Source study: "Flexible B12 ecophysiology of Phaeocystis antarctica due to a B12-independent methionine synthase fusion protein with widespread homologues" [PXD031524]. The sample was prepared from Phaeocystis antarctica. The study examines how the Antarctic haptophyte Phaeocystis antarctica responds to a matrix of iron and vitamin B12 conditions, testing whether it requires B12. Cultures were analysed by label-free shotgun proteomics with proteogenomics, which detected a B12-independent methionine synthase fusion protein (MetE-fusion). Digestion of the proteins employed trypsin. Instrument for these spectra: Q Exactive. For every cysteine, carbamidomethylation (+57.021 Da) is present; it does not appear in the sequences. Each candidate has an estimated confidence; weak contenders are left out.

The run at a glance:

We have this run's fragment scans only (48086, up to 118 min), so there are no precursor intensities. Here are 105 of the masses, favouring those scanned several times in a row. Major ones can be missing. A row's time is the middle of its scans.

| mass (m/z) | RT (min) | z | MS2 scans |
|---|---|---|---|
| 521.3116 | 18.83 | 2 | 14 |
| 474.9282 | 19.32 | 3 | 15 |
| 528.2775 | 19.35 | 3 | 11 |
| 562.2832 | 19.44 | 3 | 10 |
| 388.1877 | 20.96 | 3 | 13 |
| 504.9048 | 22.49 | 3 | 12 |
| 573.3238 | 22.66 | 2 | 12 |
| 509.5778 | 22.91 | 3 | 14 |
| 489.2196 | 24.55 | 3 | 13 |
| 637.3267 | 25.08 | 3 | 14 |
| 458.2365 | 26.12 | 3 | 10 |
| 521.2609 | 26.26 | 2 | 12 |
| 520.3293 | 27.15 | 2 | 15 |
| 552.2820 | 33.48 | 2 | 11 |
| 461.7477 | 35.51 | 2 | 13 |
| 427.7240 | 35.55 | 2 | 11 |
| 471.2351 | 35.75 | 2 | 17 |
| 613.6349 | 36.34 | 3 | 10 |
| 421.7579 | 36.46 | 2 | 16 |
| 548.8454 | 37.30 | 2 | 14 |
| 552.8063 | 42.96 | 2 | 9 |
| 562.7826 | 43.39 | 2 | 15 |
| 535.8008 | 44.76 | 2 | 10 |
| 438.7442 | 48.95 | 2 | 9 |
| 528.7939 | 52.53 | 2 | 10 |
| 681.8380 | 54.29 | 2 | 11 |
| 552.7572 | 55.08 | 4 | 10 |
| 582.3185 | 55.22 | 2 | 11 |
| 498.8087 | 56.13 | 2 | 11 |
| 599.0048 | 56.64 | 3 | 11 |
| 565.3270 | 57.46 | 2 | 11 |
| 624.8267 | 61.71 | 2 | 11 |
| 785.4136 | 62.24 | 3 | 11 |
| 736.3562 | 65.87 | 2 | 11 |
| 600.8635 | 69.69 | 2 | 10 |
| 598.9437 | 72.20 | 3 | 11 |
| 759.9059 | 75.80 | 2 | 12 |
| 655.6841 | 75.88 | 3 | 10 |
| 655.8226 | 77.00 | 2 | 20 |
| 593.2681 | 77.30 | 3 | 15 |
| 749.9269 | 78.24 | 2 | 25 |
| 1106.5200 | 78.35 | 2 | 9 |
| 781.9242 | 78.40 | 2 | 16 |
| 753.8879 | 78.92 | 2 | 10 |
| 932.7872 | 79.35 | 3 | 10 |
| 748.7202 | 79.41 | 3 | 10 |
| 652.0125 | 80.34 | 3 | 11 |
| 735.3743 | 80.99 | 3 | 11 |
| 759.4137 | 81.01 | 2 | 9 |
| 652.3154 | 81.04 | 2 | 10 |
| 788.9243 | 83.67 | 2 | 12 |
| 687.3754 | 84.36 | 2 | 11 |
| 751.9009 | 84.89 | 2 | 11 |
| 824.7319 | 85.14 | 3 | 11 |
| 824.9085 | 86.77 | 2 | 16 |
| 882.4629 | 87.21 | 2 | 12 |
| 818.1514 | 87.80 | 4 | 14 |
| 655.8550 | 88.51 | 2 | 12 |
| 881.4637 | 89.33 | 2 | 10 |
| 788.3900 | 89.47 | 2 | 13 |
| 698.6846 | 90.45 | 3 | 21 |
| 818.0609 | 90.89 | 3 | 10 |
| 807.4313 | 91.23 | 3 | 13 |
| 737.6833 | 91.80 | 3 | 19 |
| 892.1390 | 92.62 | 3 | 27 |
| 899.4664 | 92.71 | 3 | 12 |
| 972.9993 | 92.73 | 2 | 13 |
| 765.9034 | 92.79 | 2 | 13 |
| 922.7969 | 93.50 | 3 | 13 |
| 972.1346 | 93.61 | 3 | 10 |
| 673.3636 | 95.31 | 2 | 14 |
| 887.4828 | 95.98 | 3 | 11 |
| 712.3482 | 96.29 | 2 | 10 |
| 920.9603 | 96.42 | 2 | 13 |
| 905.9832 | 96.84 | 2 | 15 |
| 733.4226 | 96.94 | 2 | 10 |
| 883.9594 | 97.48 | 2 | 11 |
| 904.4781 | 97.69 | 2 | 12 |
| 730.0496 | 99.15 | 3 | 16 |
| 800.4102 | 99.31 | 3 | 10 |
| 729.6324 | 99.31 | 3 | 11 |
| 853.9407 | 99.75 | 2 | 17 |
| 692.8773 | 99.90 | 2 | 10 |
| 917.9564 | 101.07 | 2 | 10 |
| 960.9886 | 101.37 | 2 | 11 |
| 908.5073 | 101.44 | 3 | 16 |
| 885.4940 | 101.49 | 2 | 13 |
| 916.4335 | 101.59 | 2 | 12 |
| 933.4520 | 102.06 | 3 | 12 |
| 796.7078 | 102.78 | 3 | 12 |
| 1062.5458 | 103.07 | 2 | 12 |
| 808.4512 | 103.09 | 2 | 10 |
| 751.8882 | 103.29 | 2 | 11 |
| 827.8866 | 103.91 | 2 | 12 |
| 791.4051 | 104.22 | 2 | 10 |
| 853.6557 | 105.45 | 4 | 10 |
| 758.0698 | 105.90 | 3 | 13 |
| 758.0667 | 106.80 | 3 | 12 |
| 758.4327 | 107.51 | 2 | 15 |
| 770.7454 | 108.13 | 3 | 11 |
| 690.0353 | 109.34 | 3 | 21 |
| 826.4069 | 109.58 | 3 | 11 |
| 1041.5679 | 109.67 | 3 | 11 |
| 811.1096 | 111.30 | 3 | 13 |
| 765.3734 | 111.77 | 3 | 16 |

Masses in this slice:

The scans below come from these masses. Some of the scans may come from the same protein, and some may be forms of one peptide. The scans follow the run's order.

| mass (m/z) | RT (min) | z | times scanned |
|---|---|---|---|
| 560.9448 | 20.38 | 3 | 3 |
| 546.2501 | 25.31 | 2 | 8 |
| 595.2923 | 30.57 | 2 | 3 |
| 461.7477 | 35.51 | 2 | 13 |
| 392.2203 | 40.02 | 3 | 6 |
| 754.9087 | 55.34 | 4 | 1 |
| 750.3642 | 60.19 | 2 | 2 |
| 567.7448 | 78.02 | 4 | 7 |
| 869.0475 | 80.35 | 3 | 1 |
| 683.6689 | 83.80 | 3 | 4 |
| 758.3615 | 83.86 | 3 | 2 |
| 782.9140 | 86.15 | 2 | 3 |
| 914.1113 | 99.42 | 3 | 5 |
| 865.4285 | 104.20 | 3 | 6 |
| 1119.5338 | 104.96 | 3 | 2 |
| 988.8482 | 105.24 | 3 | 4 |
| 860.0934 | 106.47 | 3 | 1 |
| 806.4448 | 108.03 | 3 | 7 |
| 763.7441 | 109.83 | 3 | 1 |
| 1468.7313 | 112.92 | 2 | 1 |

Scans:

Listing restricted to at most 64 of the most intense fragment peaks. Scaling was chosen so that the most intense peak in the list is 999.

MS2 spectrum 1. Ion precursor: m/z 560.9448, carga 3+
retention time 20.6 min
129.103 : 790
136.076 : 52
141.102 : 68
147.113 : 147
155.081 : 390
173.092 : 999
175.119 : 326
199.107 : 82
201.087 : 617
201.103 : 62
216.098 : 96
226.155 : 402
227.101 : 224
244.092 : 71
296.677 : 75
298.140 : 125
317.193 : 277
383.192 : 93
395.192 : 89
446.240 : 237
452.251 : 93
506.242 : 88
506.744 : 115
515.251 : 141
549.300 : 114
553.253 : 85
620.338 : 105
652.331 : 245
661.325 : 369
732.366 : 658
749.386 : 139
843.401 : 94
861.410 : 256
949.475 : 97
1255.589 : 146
Fragment assignments:
a2	173.09
y1	175.12
int. EP-CO	199.11
b2	201.09
int. TN	216.10
int. PK	226.16
int. EP	227.10
int. NE	244.09
b3	298.14
y3	317.19
int. PEPA	395.19
y4	446.24
int. EPKP	452.25
y10-H2O++	506.24
y10-NH3++	506.74
y10++	515.25
int. PKPEP	549.30
int. PKPEPA	620.34
b6	652.33
y6	661.33
y7	732.37
b7	749.39
y8-H2O	843.40
y8	861.41
b9	949.48
y12	1255.59
Sequences that fit:
* AEPKPEPAEATNEAAR (99%)
From: TFIIS-type domain-containing protein (PANT1444_LOCUS21073, A0A7S0NFZ8)

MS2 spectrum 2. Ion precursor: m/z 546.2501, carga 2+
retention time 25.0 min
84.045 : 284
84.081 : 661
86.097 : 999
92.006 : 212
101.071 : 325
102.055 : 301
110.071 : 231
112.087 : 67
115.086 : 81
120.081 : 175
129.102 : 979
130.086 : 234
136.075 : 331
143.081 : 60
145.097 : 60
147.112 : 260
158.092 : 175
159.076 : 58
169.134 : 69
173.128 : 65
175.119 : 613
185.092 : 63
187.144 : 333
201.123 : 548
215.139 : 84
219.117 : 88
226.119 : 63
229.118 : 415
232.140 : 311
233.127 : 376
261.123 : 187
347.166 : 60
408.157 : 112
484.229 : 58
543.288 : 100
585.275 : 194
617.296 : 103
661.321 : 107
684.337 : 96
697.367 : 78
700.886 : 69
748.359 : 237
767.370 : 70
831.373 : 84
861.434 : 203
Fragment assignments:
imm H	110.07
imm R-NH3	112.09
imm Y	136.08
y1-NH3	158.09
y1	175.12
y2	232.14
a2	233.13
b2	261.12
y3	347.17
b3	408.16
y4	484.23
y5	585.28
y6	684.34
y7	831.37
Sequences that fit:
* PYM[Oxidation]VTHDGR (99%)
From: 40S ribosomal protein S4 (PANT1444_LOCUS15742, A0A7S0F2Y9)

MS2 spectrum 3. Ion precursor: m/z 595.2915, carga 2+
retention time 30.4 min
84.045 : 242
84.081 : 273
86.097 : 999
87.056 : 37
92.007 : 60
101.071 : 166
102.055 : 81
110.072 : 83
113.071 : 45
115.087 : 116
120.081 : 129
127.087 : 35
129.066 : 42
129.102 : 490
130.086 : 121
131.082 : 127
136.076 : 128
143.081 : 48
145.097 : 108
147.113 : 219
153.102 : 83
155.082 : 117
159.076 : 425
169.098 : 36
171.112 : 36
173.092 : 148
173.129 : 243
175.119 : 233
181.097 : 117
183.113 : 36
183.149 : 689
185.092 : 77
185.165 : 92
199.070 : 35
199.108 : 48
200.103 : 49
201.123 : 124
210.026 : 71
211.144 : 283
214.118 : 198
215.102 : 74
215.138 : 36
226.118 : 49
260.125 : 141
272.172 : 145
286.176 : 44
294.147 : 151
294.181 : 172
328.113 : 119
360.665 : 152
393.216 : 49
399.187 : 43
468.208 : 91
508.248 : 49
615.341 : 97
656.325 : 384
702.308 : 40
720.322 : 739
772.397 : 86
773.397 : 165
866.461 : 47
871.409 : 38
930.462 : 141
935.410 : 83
Fragment assignments:
imm K-NH3	84.08
imm L/I	86.10
y1-H2O	129.10
y1-NH3	130.09
a2	131.08
y1	147.11
b2	159.08
b3	260.13
y2	294.15
int. PDD	328.11
y6++	360.67
y3	393.22
y4	508.25
y6-CH4SO	656.33
y6-H2O	702.31
y6	720.32
y8-CH4SO	866.46
y8	930.46
Sequences that fit:
* TGTPLPDDVM[Oxidation]K (99%)
From: Uncharacterized protein (PANT1444_LOCUS1302, A0A7S0DXU7)

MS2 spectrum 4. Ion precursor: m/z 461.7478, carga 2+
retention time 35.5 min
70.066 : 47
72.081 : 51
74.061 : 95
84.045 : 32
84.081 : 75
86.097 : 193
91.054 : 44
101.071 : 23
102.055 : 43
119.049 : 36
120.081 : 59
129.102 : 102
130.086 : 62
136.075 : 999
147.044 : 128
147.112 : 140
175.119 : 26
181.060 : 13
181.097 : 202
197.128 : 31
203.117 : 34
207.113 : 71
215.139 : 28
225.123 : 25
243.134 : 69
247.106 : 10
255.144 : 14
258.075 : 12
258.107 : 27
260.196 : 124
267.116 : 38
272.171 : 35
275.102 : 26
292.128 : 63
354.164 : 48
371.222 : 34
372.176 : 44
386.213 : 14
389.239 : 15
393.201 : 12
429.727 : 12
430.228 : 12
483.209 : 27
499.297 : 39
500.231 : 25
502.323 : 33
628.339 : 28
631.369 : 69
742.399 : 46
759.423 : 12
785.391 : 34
Fragment assignments:
imm E-H2O	84.05
imm K-NH3	84.08
imm L/I	86.10
imm Q	101.07
imm E	102.06
y1-H2O	129.10
y1-NH3	130.09
imm Y	136.08
y1	147.11
int. EI-CO	215.14
int. EI-H2O	225.12
int. EI	243.13
int. QE	258.11
y2	260.20
b2-NH3	275.10
b2	292.13
int. EIE-H2O	354.16
int. EIE	372.18
y3	389.24
int. QEIE	500.23
y4	502.32
y5	631.37
y6-NH3	742.40
y6	759.42
Sequences that fit:
* YQEIEIK (50%)
* YQELEIK (50%)
From: Uncharacterized protein (PANT1444_LOCUS8497, A0A7S0HFU8)

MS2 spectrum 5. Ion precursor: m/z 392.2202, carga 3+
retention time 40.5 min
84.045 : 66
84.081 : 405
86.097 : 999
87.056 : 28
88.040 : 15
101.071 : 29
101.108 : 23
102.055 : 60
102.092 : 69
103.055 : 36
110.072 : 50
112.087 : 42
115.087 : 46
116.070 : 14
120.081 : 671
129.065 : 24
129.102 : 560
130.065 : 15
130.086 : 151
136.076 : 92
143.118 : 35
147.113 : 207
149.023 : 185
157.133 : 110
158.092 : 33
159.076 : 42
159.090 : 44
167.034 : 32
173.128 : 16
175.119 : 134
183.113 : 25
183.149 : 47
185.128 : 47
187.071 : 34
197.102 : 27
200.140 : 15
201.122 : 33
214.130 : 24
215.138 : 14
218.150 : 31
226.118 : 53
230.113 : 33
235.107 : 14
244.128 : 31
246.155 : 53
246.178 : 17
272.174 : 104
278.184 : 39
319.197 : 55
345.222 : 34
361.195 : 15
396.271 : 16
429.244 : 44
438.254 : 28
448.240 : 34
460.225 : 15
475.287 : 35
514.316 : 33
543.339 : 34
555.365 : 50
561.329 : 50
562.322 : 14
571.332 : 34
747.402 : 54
Fragment assignments:
imm E-H2O	84.05
imm K-NH3	84.08
imm L/I	86.10
imm D	88.04
imm K	101.11
imm E	102.06
y1-H2O	129.10
y1-NH3	130.09
y1	147.11
a2	157.13
imm W	159.09
b2	185.13
y2-H2O	200.14
y2-NH3	201.12
y2	218.15
y3	319.20
y7-H2O++	429.24
y7++	438.25
y4	448.24
y5	561.33
y6	747.40
Sequences that fit:
* IADKWIETAK (99%)
From: Uncharacterized protein (PANT1444_LOCUS20830, A0A7S0NFV5)

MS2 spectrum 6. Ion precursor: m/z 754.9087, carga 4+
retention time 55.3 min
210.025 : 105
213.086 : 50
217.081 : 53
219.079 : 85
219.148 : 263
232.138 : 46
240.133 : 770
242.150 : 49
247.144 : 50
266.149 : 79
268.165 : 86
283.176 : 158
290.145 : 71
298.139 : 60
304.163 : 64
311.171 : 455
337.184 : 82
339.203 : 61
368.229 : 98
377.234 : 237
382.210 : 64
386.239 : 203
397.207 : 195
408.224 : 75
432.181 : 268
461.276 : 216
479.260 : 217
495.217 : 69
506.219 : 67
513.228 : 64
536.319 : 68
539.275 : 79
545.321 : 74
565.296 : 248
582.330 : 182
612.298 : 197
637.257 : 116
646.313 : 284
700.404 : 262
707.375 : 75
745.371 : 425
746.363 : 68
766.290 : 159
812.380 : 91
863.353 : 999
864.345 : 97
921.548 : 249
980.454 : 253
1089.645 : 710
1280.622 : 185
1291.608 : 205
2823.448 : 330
Fragment assignments:
int. APA	240.13
int. AAV	242.15
int. PAP	266.15
int. APV	268.17
int. AEP	298.14
int. APAA	311.17
int. APAP	337.18
int. PAAV	339.20
y4-H2O	368.23
y8++	377.23
y4	386.24
int. VAEP	397.21
int. PAAAP	408.22
y10++	461.28
int. PAAAPA	479.26
b6-H2O	495.22
b6	513.23
int. PAPAAK	536.32
y12++	545.32
int. PAPVAE	565.30
b7	612.30
y16++	700.40
b9	812.38
y10	921.55
b11	980.45
y12	1089.65
Sequences that fit:
* SDAPAAVAEPAPVAEVAAPAAAPAPAPAAKPAAK (90%)
From: Uncharacterized protein (PANT1444_LOCUS20830, A0A7S0NFV5)

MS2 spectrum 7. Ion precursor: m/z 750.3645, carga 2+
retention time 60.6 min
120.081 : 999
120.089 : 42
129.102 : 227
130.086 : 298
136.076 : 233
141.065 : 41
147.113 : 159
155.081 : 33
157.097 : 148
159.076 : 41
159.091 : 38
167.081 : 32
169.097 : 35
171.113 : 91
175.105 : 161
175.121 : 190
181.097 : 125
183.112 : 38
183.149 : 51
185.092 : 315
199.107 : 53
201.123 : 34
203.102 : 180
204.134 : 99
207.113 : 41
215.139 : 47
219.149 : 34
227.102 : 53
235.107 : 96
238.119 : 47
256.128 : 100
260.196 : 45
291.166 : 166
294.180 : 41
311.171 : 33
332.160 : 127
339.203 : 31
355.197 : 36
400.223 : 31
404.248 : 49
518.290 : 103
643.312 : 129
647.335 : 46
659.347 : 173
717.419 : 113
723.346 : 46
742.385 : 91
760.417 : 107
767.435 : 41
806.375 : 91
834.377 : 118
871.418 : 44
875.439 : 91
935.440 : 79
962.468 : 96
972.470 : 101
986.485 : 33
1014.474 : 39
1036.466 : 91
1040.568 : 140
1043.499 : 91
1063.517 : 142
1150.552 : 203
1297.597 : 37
Fragment assignments:
imm F	120.08
y1-H2O	129.10
y1-NH3	130.09
y1	147.11
a2	175.11
int. LS-H2O	183.11
b2-H2O	185.09
int. LS	201.12
b2	203.10
y2	204.13
int. FS-CO	207.11
int. FS	235.11
y3	291.17
b3-H2O	332.16
y4	404.25
y5	518.29
y6	647.34
y7	760.42
y8	875.44
y9	962.47
y10	1063.52
y11	1150.55
Sequences that fit:
* TTFSTSDLENLSGK (99%)
From: Magnesium-protoporphyrin IX methyltransferase C-terminal domain-containing protein (PANT1444_LOCUS17697, A0A7S0HX88)
Likely interfering peptide: MPSAVGYQPTLATEM[Oxidation]GGLQER (3+, m/z 751.36): y6 659.35, y7 806.38, b8 834.38, y9 1036.47

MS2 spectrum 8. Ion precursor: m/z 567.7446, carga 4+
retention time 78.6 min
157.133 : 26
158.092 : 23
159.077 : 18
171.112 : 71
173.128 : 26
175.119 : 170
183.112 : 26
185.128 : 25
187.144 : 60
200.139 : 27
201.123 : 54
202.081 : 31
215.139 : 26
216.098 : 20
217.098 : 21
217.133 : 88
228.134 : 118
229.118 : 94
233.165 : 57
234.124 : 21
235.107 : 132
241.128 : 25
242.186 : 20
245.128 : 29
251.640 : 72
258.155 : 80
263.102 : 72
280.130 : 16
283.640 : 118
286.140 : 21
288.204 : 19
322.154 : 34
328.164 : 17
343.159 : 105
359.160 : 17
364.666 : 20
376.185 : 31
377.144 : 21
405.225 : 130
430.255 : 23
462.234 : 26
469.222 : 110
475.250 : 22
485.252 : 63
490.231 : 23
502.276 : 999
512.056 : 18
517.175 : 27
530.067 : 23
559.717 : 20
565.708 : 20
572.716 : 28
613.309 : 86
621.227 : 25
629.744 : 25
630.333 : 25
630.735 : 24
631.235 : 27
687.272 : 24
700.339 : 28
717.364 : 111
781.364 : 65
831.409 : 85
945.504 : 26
Fragment assignments: -
Sequences that fit: unidentified

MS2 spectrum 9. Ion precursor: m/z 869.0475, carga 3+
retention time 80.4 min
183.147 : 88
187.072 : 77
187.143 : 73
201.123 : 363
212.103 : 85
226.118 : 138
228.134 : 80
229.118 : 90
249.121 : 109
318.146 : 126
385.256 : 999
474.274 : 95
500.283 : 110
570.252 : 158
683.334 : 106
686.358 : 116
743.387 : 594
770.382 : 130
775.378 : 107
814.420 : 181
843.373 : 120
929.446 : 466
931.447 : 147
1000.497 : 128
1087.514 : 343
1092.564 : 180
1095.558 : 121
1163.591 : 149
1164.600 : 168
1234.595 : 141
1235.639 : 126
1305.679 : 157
Fragment assignments:
int. GE	187.07
a2	201.12
int. PGA	226.12
b2	229.12
y3	385.26
y4	500.28
int. PGANTE	570.25
y5	686.36
y6	743.39
y7	814.42
y8	929.45
y9	1000.50
y10	1087.51
Sequences that fit:
* DLPGANTEICNGEM[Oxidation]SADAGWDPLR (90%)
From: Uncharacterized protein (PANT1444_LOCUS20830, A0A7S0NFV5)

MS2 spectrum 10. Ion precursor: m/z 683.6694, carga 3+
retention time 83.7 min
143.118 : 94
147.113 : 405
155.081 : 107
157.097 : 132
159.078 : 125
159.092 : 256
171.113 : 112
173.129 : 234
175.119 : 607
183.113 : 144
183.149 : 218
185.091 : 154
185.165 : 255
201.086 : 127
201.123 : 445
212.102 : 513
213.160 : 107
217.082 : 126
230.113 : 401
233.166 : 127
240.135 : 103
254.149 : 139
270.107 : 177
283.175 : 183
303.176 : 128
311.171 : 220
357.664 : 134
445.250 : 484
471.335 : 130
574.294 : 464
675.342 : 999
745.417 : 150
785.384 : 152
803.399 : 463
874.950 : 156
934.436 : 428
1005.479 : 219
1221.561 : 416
Fragment assignments:
int. AS	159.08
int. TV-CO	173.13
y1	175.12
int. TV-H2O	183.11
int. VI-CO	185.17
int. EA	201.09
int. TV	201.12
b3-H2O	212.10
int. VI	213.16
int. SE	217.08
b3	230.11
y2	303.18
b4-H2O	311.17
y4	445.25
y5	574.29
y6	675.34
y7-H2O	785.38
y7	803.40
y8	934.44
y9	1005.48
y11	1221.56
Sequences that fit:
* GATVIASDISEAMQTEAAQR (99%)
From: Magnesium-protoporphyrin IX methyltransferase C-terminal domain-containing protein (PANT1444_LOCUS17697, A0A7S0HX88)

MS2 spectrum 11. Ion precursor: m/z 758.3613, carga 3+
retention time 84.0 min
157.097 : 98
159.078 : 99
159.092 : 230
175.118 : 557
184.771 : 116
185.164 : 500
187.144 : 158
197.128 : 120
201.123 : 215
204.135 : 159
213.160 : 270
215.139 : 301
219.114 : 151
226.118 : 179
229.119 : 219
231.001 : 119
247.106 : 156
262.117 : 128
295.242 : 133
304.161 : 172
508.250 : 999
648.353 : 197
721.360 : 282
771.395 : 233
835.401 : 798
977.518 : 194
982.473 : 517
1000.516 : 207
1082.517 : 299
Fragment assignments:
int. VG	157.10
y1	175.12
a2	185.16
int. EV-CO	201.12
b2	213.16
y3++	226.12
int. EV	229.12
int. FN	262.12
y2	304.16
y4	508.25
y6	721.36
y7	835.40
y8	982.47
Sequences that fit:
* LVDDKAEVEEYFNNVGFER (99%)
From: Magnesium-protoporphyrin IX methyltransferase C-terminal domain-containing protein (PANT1444_LOCUS17697, A0A7S0HX88)

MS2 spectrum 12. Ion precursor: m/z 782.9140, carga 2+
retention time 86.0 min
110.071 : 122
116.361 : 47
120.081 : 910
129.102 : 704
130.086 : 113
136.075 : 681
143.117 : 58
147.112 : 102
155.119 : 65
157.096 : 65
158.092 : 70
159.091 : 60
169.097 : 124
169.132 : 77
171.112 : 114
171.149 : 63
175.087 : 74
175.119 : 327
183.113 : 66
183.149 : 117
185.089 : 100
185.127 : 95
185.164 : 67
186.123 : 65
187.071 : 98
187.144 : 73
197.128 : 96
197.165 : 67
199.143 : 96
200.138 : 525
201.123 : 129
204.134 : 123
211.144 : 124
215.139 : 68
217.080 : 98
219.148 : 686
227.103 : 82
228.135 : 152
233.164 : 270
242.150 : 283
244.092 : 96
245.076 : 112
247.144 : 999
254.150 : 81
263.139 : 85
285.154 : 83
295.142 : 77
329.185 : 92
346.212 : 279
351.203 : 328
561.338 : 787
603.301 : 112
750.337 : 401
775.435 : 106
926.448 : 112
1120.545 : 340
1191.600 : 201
Fragment assignments:
imm F	120.08
y1-H2O	129.10
y1-NH3	130.09
y1	147.11
int. VG	157.10
int. VP-CO	169.13
int. VV-CO	171.15
int. PI-CO	183.15
y2-H2O	186.12
int. VP	197.13
int. VV	199.14
y2	204.13
int. PI	211.14
a2	219.15
int. QD	244.09
b2	247.14
b3	346.21
y3	351.20
y5	561.34
y7	775.44
y10	1120.55
Sequences that fit:
* FVVVGCQDVPIFGK (99%)
From: Uncharacterized protein (PANT1444_LOCUS1302, A0A7S0DXU7)

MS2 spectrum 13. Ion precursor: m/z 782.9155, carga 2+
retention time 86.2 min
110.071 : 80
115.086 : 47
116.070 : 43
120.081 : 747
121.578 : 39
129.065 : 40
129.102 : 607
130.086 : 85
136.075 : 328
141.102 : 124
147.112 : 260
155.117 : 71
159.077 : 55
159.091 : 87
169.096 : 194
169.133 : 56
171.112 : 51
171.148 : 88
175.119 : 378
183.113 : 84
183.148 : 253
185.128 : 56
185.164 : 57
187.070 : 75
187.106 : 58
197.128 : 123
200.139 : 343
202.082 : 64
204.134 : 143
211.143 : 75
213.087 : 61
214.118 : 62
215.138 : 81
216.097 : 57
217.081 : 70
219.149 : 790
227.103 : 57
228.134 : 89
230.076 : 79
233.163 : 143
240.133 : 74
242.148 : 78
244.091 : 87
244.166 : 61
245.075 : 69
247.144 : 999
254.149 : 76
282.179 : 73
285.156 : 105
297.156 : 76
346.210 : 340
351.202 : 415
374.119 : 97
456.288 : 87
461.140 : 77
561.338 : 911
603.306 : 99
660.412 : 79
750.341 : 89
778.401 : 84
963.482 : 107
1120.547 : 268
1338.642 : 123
Same precursor as scan 12 and at about the same time. Shared peaks include that scan's b2, b3, y1, y2, y3, y5 and y10.
Fragment assignments:
imm F	120.08
y1-H2O	129.10
y1-NH3	130.09
y1	147.11
int. VP-CO	169.13
int. PI-CO	183.15
y2-NH3	187.11
int. VP	197.13
y2	204.13
int. PI	211.14
int. QD-CO	216.10
a2	219.15
int. QD	244.09
b2	247.14
b3	346.21
y3	351.20
y5	561.34
y6	660.41
y10	1120.55
Sequences that fit:
* FVVVGCQDVPIFGK (99%)
From: Uncharacterized protein (PANT1444_LOCUS1302, A0A7S0DXU7)

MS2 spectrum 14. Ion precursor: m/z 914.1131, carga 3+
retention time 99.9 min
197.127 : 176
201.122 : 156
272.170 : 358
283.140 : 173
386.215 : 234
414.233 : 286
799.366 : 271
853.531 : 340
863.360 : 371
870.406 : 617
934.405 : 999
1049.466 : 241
Fragment assignments:
int. PV	197.13
int. SI	201.12
y2	272.17
b4-H2O	283.14
y3	386.22
b5	414.23
y7-CH4SO	799.37
y7	863.36
y8-CH4SO	870.41
y8	934.41
Sequences that fit:
* AATGLPVFDSITTSNAFIASM[Oxidation]QDNPR (60%)
* something else (40%)
From: Uncharacterized protein (PANT1444_LOCUS1302, A0A7S0DXU7), if the peptide is right

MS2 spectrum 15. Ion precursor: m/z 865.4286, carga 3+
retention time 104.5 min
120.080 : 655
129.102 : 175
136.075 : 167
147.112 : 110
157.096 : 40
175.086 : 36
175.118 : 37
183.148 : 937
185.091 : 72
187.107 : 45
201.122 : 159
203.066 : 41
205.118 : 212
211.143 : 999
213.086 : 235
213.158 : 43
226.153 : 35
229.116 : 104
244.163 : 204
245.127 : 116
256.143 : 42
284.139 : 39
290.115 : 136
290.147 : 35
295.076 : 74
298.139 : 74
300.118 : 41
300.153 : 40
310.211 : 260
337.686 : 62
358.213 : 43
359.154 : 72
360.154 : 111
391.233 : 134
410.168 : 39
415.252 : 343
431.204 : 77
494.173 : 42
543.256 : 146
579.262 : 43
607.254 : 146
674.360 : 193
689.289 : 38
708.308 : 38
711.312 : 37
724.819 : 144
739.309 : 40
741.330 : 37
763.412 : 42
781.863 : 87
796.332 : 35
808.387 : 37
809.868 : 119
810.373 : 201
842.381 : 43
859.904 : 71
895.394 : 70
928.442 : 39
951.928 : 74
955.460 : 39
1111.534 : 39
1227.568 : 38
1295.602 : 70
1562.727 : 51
Fragment assignments:
imm F	120.08
y2-H2O	187.11
y2	205.12
int. PIV	310.21
int. LFP	358.21
int. GVDS	359.15
y4	415.25
b5	494.17
a6	579.26
b6	607.25
b13++	689.29
b7	708.31
b14++	724.82
b16++	809.87
b16++ isotope	810.37
b19-NH3++	951.93
Sequences that fit:
* AAMM[Dioxidation]GITGM[Oxidation]ITHNALGVDSLFPIVS (20%)
* AAM[Dioxidation]MGITGM[Oxidation]ITHNALGVDSLFPIVS (15%)
* something else (65%)
From: a variant or close relative of Uncharacterized protein (PANT1444_LOCUS8497, A0A7S0HFU8), if the peptide is right

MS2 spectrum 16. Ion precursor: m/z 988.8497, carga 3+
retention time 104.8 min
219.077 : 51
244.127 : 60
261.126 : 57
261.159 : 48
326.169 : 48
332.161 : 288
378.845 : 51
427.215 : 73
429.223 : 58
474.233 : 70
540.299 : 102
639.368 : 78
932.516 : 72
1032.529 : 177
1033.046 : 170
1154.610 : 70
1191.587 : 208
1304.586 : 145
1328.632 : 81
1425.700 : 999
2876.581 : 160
Fragment assignments:
int. AM[Oxidation]	219.08
int. M[Oxidation]L	261.13
b3	332.16
int. PISE	427.22
y5-NH3	474.23
int. PISEL	540.30
int. PISELV	639.37
y9	932.52
y20++	1032.53
y12	1191.59
y13	1328.63
y14	1425.70
Sequences that fit:
* LAM[Oxidation]LAAAGWPISELVPHGSDSILQSTAGR (60%)
* something else (40%)
From: Uncharacterized protein (PANT1444_LOCUS20830, A0A7S0NFV5), if the peptide is right

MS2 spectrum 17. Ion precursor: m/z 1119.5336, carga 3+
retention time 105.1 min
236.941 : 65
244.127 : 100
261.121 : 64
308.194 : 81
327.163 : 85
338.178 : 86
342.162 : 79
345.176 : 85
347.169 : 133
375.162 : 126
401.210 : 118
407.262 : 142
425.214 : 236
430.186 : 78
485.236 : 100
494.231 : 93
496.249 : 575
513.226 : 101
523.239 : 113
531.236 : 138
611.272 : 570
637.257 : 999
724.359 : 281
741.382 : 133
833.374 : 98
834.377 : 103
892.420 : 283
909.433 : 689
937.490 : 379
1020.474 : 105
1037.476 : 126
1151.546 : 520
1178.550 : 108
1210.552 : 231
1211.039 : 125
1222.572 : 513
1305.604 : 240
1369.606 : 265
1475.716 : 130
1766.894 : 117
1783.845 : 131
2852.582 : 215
Fragment assignments:
int. SGV	244.13
int. PLP	308.19
y2	338.18
int. SGVT	345.18
int. PGGY	375.16
int. PLPV	407.26
y3	425.21
b5	430.19
y4	496.25
b6-H2O	513.23
b6	531.24
y5	611.27
int. PGGYFD	637.26
y6	724.36
b8	741.38
y16++	892.42
y8	909.43
b10	937.49
y9-NH3	1020.47
y9	1037.48
y10	1151.55
y22-CH4SO++	1178.55
y22++	1210.55
y11	1222.57
y12-CH4SO	1305.60
y12	1369.61
y14-CH4SO	1475.72
y16	1783.85
Sequences that fit:
* ADSGVTPLPVPGGYFDPFGLM[Oxidation]ANQGQIDASYR (90%)
From: Uncharacterized protein (PANT1444_LOCUS16799, A0A7S0HVN6)

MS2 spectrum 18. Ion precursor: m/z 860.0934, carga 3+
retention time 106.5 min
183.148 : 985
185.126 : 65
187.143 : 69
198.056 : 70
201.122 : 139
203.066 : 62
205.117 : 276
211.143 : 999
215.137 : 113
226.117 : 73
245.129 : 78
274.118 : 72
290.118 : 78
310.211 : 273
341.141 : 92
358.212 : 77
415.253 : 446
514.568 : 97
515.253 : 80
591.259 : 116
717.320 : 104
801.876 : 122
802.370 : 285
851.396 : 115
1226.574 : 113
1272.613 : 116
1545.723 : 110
Fragment assignments:
y2	205.12
b3-CH4SO	226.12
b3	290.12
int. PIV	310.21
int. LFP	358.21
y4	415.25
b6	591.26
b16++	801.88
b17++	851.40
b15	1545.72
Sequences that fit:
* AAM[Oxidation]MGITGM[Oxidation]ITHNALGVDSLFPIVS (45%)
* AAMM[Oxidation]GITGM[Oxidation]ITHNALGVDSLFPIVS (35%)
* something else (20%)
From: a variant or close relative of Uncharacterized protein (PANT1444_LOCUS8497, A0A7S0HFU8)

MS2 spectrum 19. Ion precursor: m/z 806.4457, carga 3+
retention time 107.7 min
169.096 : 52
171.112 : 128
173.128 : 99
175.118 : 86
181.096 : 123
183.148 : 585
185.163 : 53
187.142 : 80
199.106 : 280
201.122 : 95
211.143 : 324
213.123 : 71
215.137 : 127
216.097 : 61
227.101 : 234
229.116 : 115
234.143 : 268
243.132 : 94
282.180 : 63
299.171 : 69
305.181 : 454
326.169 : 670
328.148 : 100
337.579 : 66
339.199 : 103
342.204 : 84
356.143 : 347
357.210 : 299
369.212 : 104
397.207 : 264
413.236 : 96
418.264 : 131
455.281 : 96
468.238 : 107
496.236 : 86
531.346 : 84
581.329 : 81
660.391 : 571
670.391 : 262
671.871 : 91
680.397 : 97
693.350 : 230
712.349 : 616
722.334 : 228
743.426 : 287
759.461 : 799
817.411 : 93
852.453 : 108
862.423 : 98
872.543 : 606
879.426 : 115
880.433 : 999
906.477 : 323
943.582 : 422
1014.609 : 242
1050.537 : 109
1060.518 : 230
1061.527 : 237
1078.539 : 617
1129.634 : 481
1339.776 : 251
Fragment assignments:
int. PA	169.10
int. PT-CO	171.11
int. PT-H2O	181.10
int. PT	199.11
y4-NH3++	201.12
b2-NH3	211.14
int. EI-CO	215.14
int. EP	227.10
int. VE	229.12
y2	234.14
int. EI	243.13
y3	305.18
int. VEP	326.17
b3-H2O	339.20
int. EPE	356.14
b3	357.21
int. PLDA	397.21
int. ALVE	413.24
y4	418.26
int. LVEI	455.28
y5	531.35
int. PLDAAL	581.33
y6	660.39
y13++	670.39
b13-H2O++	693.35
b6	712.35
y7	759.46
b8-H2O	862.42
y8	872.54
b8	880.43
y9	943.58
y10	1014.61
a10	1050.54
b10-H2O	1060.52
b10-NH3	1061.53
b10	1078.54
y11	1129.63
y13	1339.78
Sequences that fit:
* KVEPEEPAPTPLDAALVEIIASK (99%)
From: Uncharacterized protein (PANT1444_LOCUS20830, A0A7S0NFV5)

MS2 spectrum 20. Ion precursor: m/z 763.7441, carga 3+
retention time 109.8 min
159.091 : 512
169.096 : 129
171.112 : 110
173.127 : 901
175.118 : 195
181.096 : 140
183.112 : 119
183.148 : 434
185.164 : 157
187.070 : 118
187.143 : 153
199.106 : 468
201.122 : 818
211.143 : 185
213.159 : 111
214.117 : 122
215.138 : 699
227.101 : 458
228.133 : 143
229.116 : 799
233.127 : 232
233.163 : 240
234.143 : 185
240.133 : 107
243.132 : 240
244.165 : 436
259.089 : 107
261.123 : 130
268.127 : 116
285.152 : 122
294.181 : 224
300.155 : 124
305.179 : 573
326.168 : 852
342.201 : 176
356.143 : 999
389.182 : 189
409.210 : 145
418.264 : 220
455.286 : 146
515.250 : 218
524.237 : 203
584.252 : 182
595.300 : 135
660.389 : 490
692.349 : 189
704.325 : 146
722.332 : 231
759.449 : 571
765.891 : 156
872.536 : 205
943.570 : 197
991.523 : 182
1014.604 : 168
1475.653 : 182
Against scan 19, this peptide measures about 128.10 Da lighter. Shared peaks include that scan's y2, y3, y4, y6, y7, y8, y9 and y10. Shifted by that mass: scan 19's b6 to 584.25 (b5 here).
Fragment assignments:
a2	201.12
b2	229.12
y2	234.14
int. LDA	300.16
y3	305.18
b3	326.17
int. LVE	342.20
int. EPE	356.14
y4	418.26
int. LVEI	455.29
b5	584.25
int. PTPLDA	595.30
y6	660.39
y7	759.45
y8	872.54
y9	943.57
y10	1014.60
Sequences that fit:
* VEPEEPAPTPLDAALVEIIASK (99%)
From: Uncharacterized protein (PANT1444_LOCUS20830, A0A7S0NFV5)

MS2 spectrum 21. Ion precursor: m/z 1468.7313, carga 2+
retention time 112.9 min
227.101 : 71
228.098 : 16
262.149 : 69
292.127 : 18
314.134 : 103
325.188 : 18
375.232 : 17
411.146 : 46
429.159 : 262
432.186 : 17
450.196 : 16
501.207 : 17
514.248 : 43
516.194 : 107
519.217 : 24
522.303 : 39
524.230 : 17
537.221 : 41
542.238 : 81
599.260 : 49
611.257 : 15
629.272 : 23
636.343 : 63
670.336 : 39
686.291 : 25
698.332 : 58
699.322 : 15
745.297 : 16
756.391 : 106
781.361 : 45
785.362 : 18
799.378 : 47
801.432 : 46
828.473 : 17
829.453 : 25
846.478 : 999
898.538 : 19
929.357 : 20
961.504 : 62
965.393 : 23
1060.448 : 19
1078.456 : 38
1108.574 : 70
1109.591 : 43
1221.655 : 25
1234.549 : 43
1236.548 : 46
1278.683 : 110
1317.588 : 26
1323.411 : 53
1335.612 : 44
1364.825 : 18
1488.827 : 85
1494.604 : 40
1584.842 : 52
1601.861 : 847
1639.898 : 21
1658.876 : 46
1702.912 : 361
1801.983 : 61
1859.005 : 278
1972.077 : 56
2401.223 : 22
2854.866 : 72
Fragment assignments:
int. PE	227.10
b3-H2O	228.10
y2	262.15
int. GFS	292.13
int. SPE	314.13
int. PLN	325.19
y3	375.23
int. PESD	429.16
b5-H2O	432.19
b5	450.20
b6-H2O	519.22
y4	522.30
b6	537.22
int. PESDIG	599.26
y5	636.34
y14++	801.43
y7-H2O	828.47
y7-NH3	829.45
y7	846.48
y8	961.50
b10	965.39
b11-H2O	1060.45
b11	1078.46
y9	1108.57
y10	1221.66
b13	1234.55
y11	1278.68
b14-H2O	1317.59
b14	1335.61
y13	1488.83
y14-NH3	1584.84
y14	1601.86
y15	1702.91
y16	1801.98
y17	1859.01
y18	1972.08
Sequences that fit:
* SSAGFSPESDIGVTP[Oxidation]PLGLFDPLNFLSR (80%)
* SSAGFSPESDIGVTPP[Oxidation]LGLFDPLNFLSR (5%)
From: Uncharacterized protein (PANT1444_LOCUS8497, A0A7S0HFU8)

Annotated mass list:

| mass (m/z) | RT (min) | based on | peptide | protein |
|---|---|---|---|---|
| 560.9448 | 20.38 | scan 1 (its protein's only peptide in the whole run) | AEPKPEPAEATNEAAR | TFIIS-type domain-containing protein (A0A7S0NFZ8) (rests on one peptide) |
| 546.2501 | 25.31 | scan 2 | PYM[Oxidation]VTHDGR | 40S ribosomal protein S4 (A0A7S0F2Y9) |
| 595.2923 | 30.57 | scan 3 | TGTPLPDDVM[Oxidation]K | Uncharacterized protein (A0A7S0DXU7) |
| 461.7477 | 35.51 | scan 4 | YQEIEIK (I or L uncertain) | Uncharacterized protein (A0A7S0HFU8) |
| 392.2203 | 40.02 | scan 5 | IADKWIETAK | Uncharacterized protein (A0A7S0NFV5) |
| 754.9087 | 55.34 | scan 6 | SDAPAAVAEPAPVAEVAAPAAAPAPAPAAKPAAK | Uncharacterized protein (A0A7S0NFV5) |
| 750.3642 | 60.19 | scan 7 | TTFSTSDLENLSGK | Magnesium-protoporphyrin IX methyltransferase C-terminal domain-containing protein (A0A7S0HX88) |
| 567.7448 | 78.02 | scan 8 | no label | - |
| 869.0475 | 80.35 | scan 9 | DLPGANTEICNGEM[Oxidation]SADAGWDPLR | Uncharacterized protein (A0A7S0NFV5) |
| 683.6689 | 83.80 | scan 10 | GATVIASDISEAMQTEAAQR | Magnesium-protoporphyrin IX methyltransferase C-terminal domain-containing protein (A0A7S0HX88) |
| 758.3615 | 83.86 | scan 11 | LVDDKAEVEEYFNNVGFER | Magnesium-protoporphyrin IX methyltransferase C-terminal domain-containing protein (A0A7S0HX88) |
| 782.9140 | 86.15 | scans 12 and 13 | FVVVGCQDVPIFGK | Uncharacterized protein (A0A7S0DXU7) |
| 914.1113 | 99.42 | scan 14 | AATGLPVFDSITTSNAFIASM[Oxidation]QDNPR (uncertain) | Uncharacterized protein (A0A7S0DXU7), if the peptide is right |
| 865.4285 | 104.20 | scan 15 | AAMM[Dioxidation]GITGM[Oxidation]ITHNALGVDSLFPIVS (only a guess) | a variant or close relative of Uncharacterized protein (A0A7S0HFU8), if the peptide is right |
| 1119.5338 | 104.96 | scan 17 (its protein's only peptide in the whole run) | ADSGVTPLPVPGGYFDPFGLM[Oxidation]ANQGQIDASYR | Uncharacterized protein (A0A7S0HVN6) (rests on one peptide) |
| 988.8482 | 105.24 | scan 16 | LAM[Oxidation]LAAAGWPISELVPHGSDSILQSTAGR (uncertain) | Uncharacterized protein (A0A7S0NFV5), if the peptide is right |
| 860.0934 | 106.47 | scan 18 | AAM[Oxidation]MGITGM[Oxidation]ITHNALGVDSLFPIVS (site uncertain) | a variant or close relative of Uncharacterized protein (A0A7S0HFU8) |
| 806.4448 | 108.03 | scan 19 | KVEPEEPAPTPLDAALVEIIASK | Uncharacterized protein (A0A7S0NFV5) |
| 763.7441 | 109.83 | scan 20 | VEPEEPAPTPLDAALVEIIASK | Uncharacterized protein (A0A7S0NFV5) |
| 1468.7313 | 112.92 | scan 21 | SSAGFSPESDIGVTP[Oxidation]PLGLFDPLNFLSR (site uncertain) | Uncharacterized protein (A0A7S0HFU8) |

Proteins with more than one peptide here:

- Scans 3, 12 and 13: 2 peptides of Uncharacterized protein (PANT1444_LOCUS1302, A0A7S0DXU7). These scans cover residues 78-88 and 179-192 of its 301 residues. Scan 14 may belong here too.
- Scans 4, 18 and 21: 3 peptides of Uncharacterized protein (PANT1444_LOCUS8497, A0A7S0HFU8) or of its close relatives. Scan 15 may belong here too.
- Scans 5, 6, 9, 19 and 20: 5 peptides of Uncharacterized protein (PANT1444_LOCUS20830, A0A7S0NFV5). These scans cover residues 12-68, 100-123 and 236-245 of its 316 residues. Scan 16 may belong here too.
- Scans 7, 10 and 11: 3 peptides of Magnesium-protoporphyrin IX methyltransferase C-terminal domain-containing protein (PANT1444_LOCUS17697, A0A7S0HX88). These scans cover residues 46-64, 127-146 and 156-169 of its 274 residues.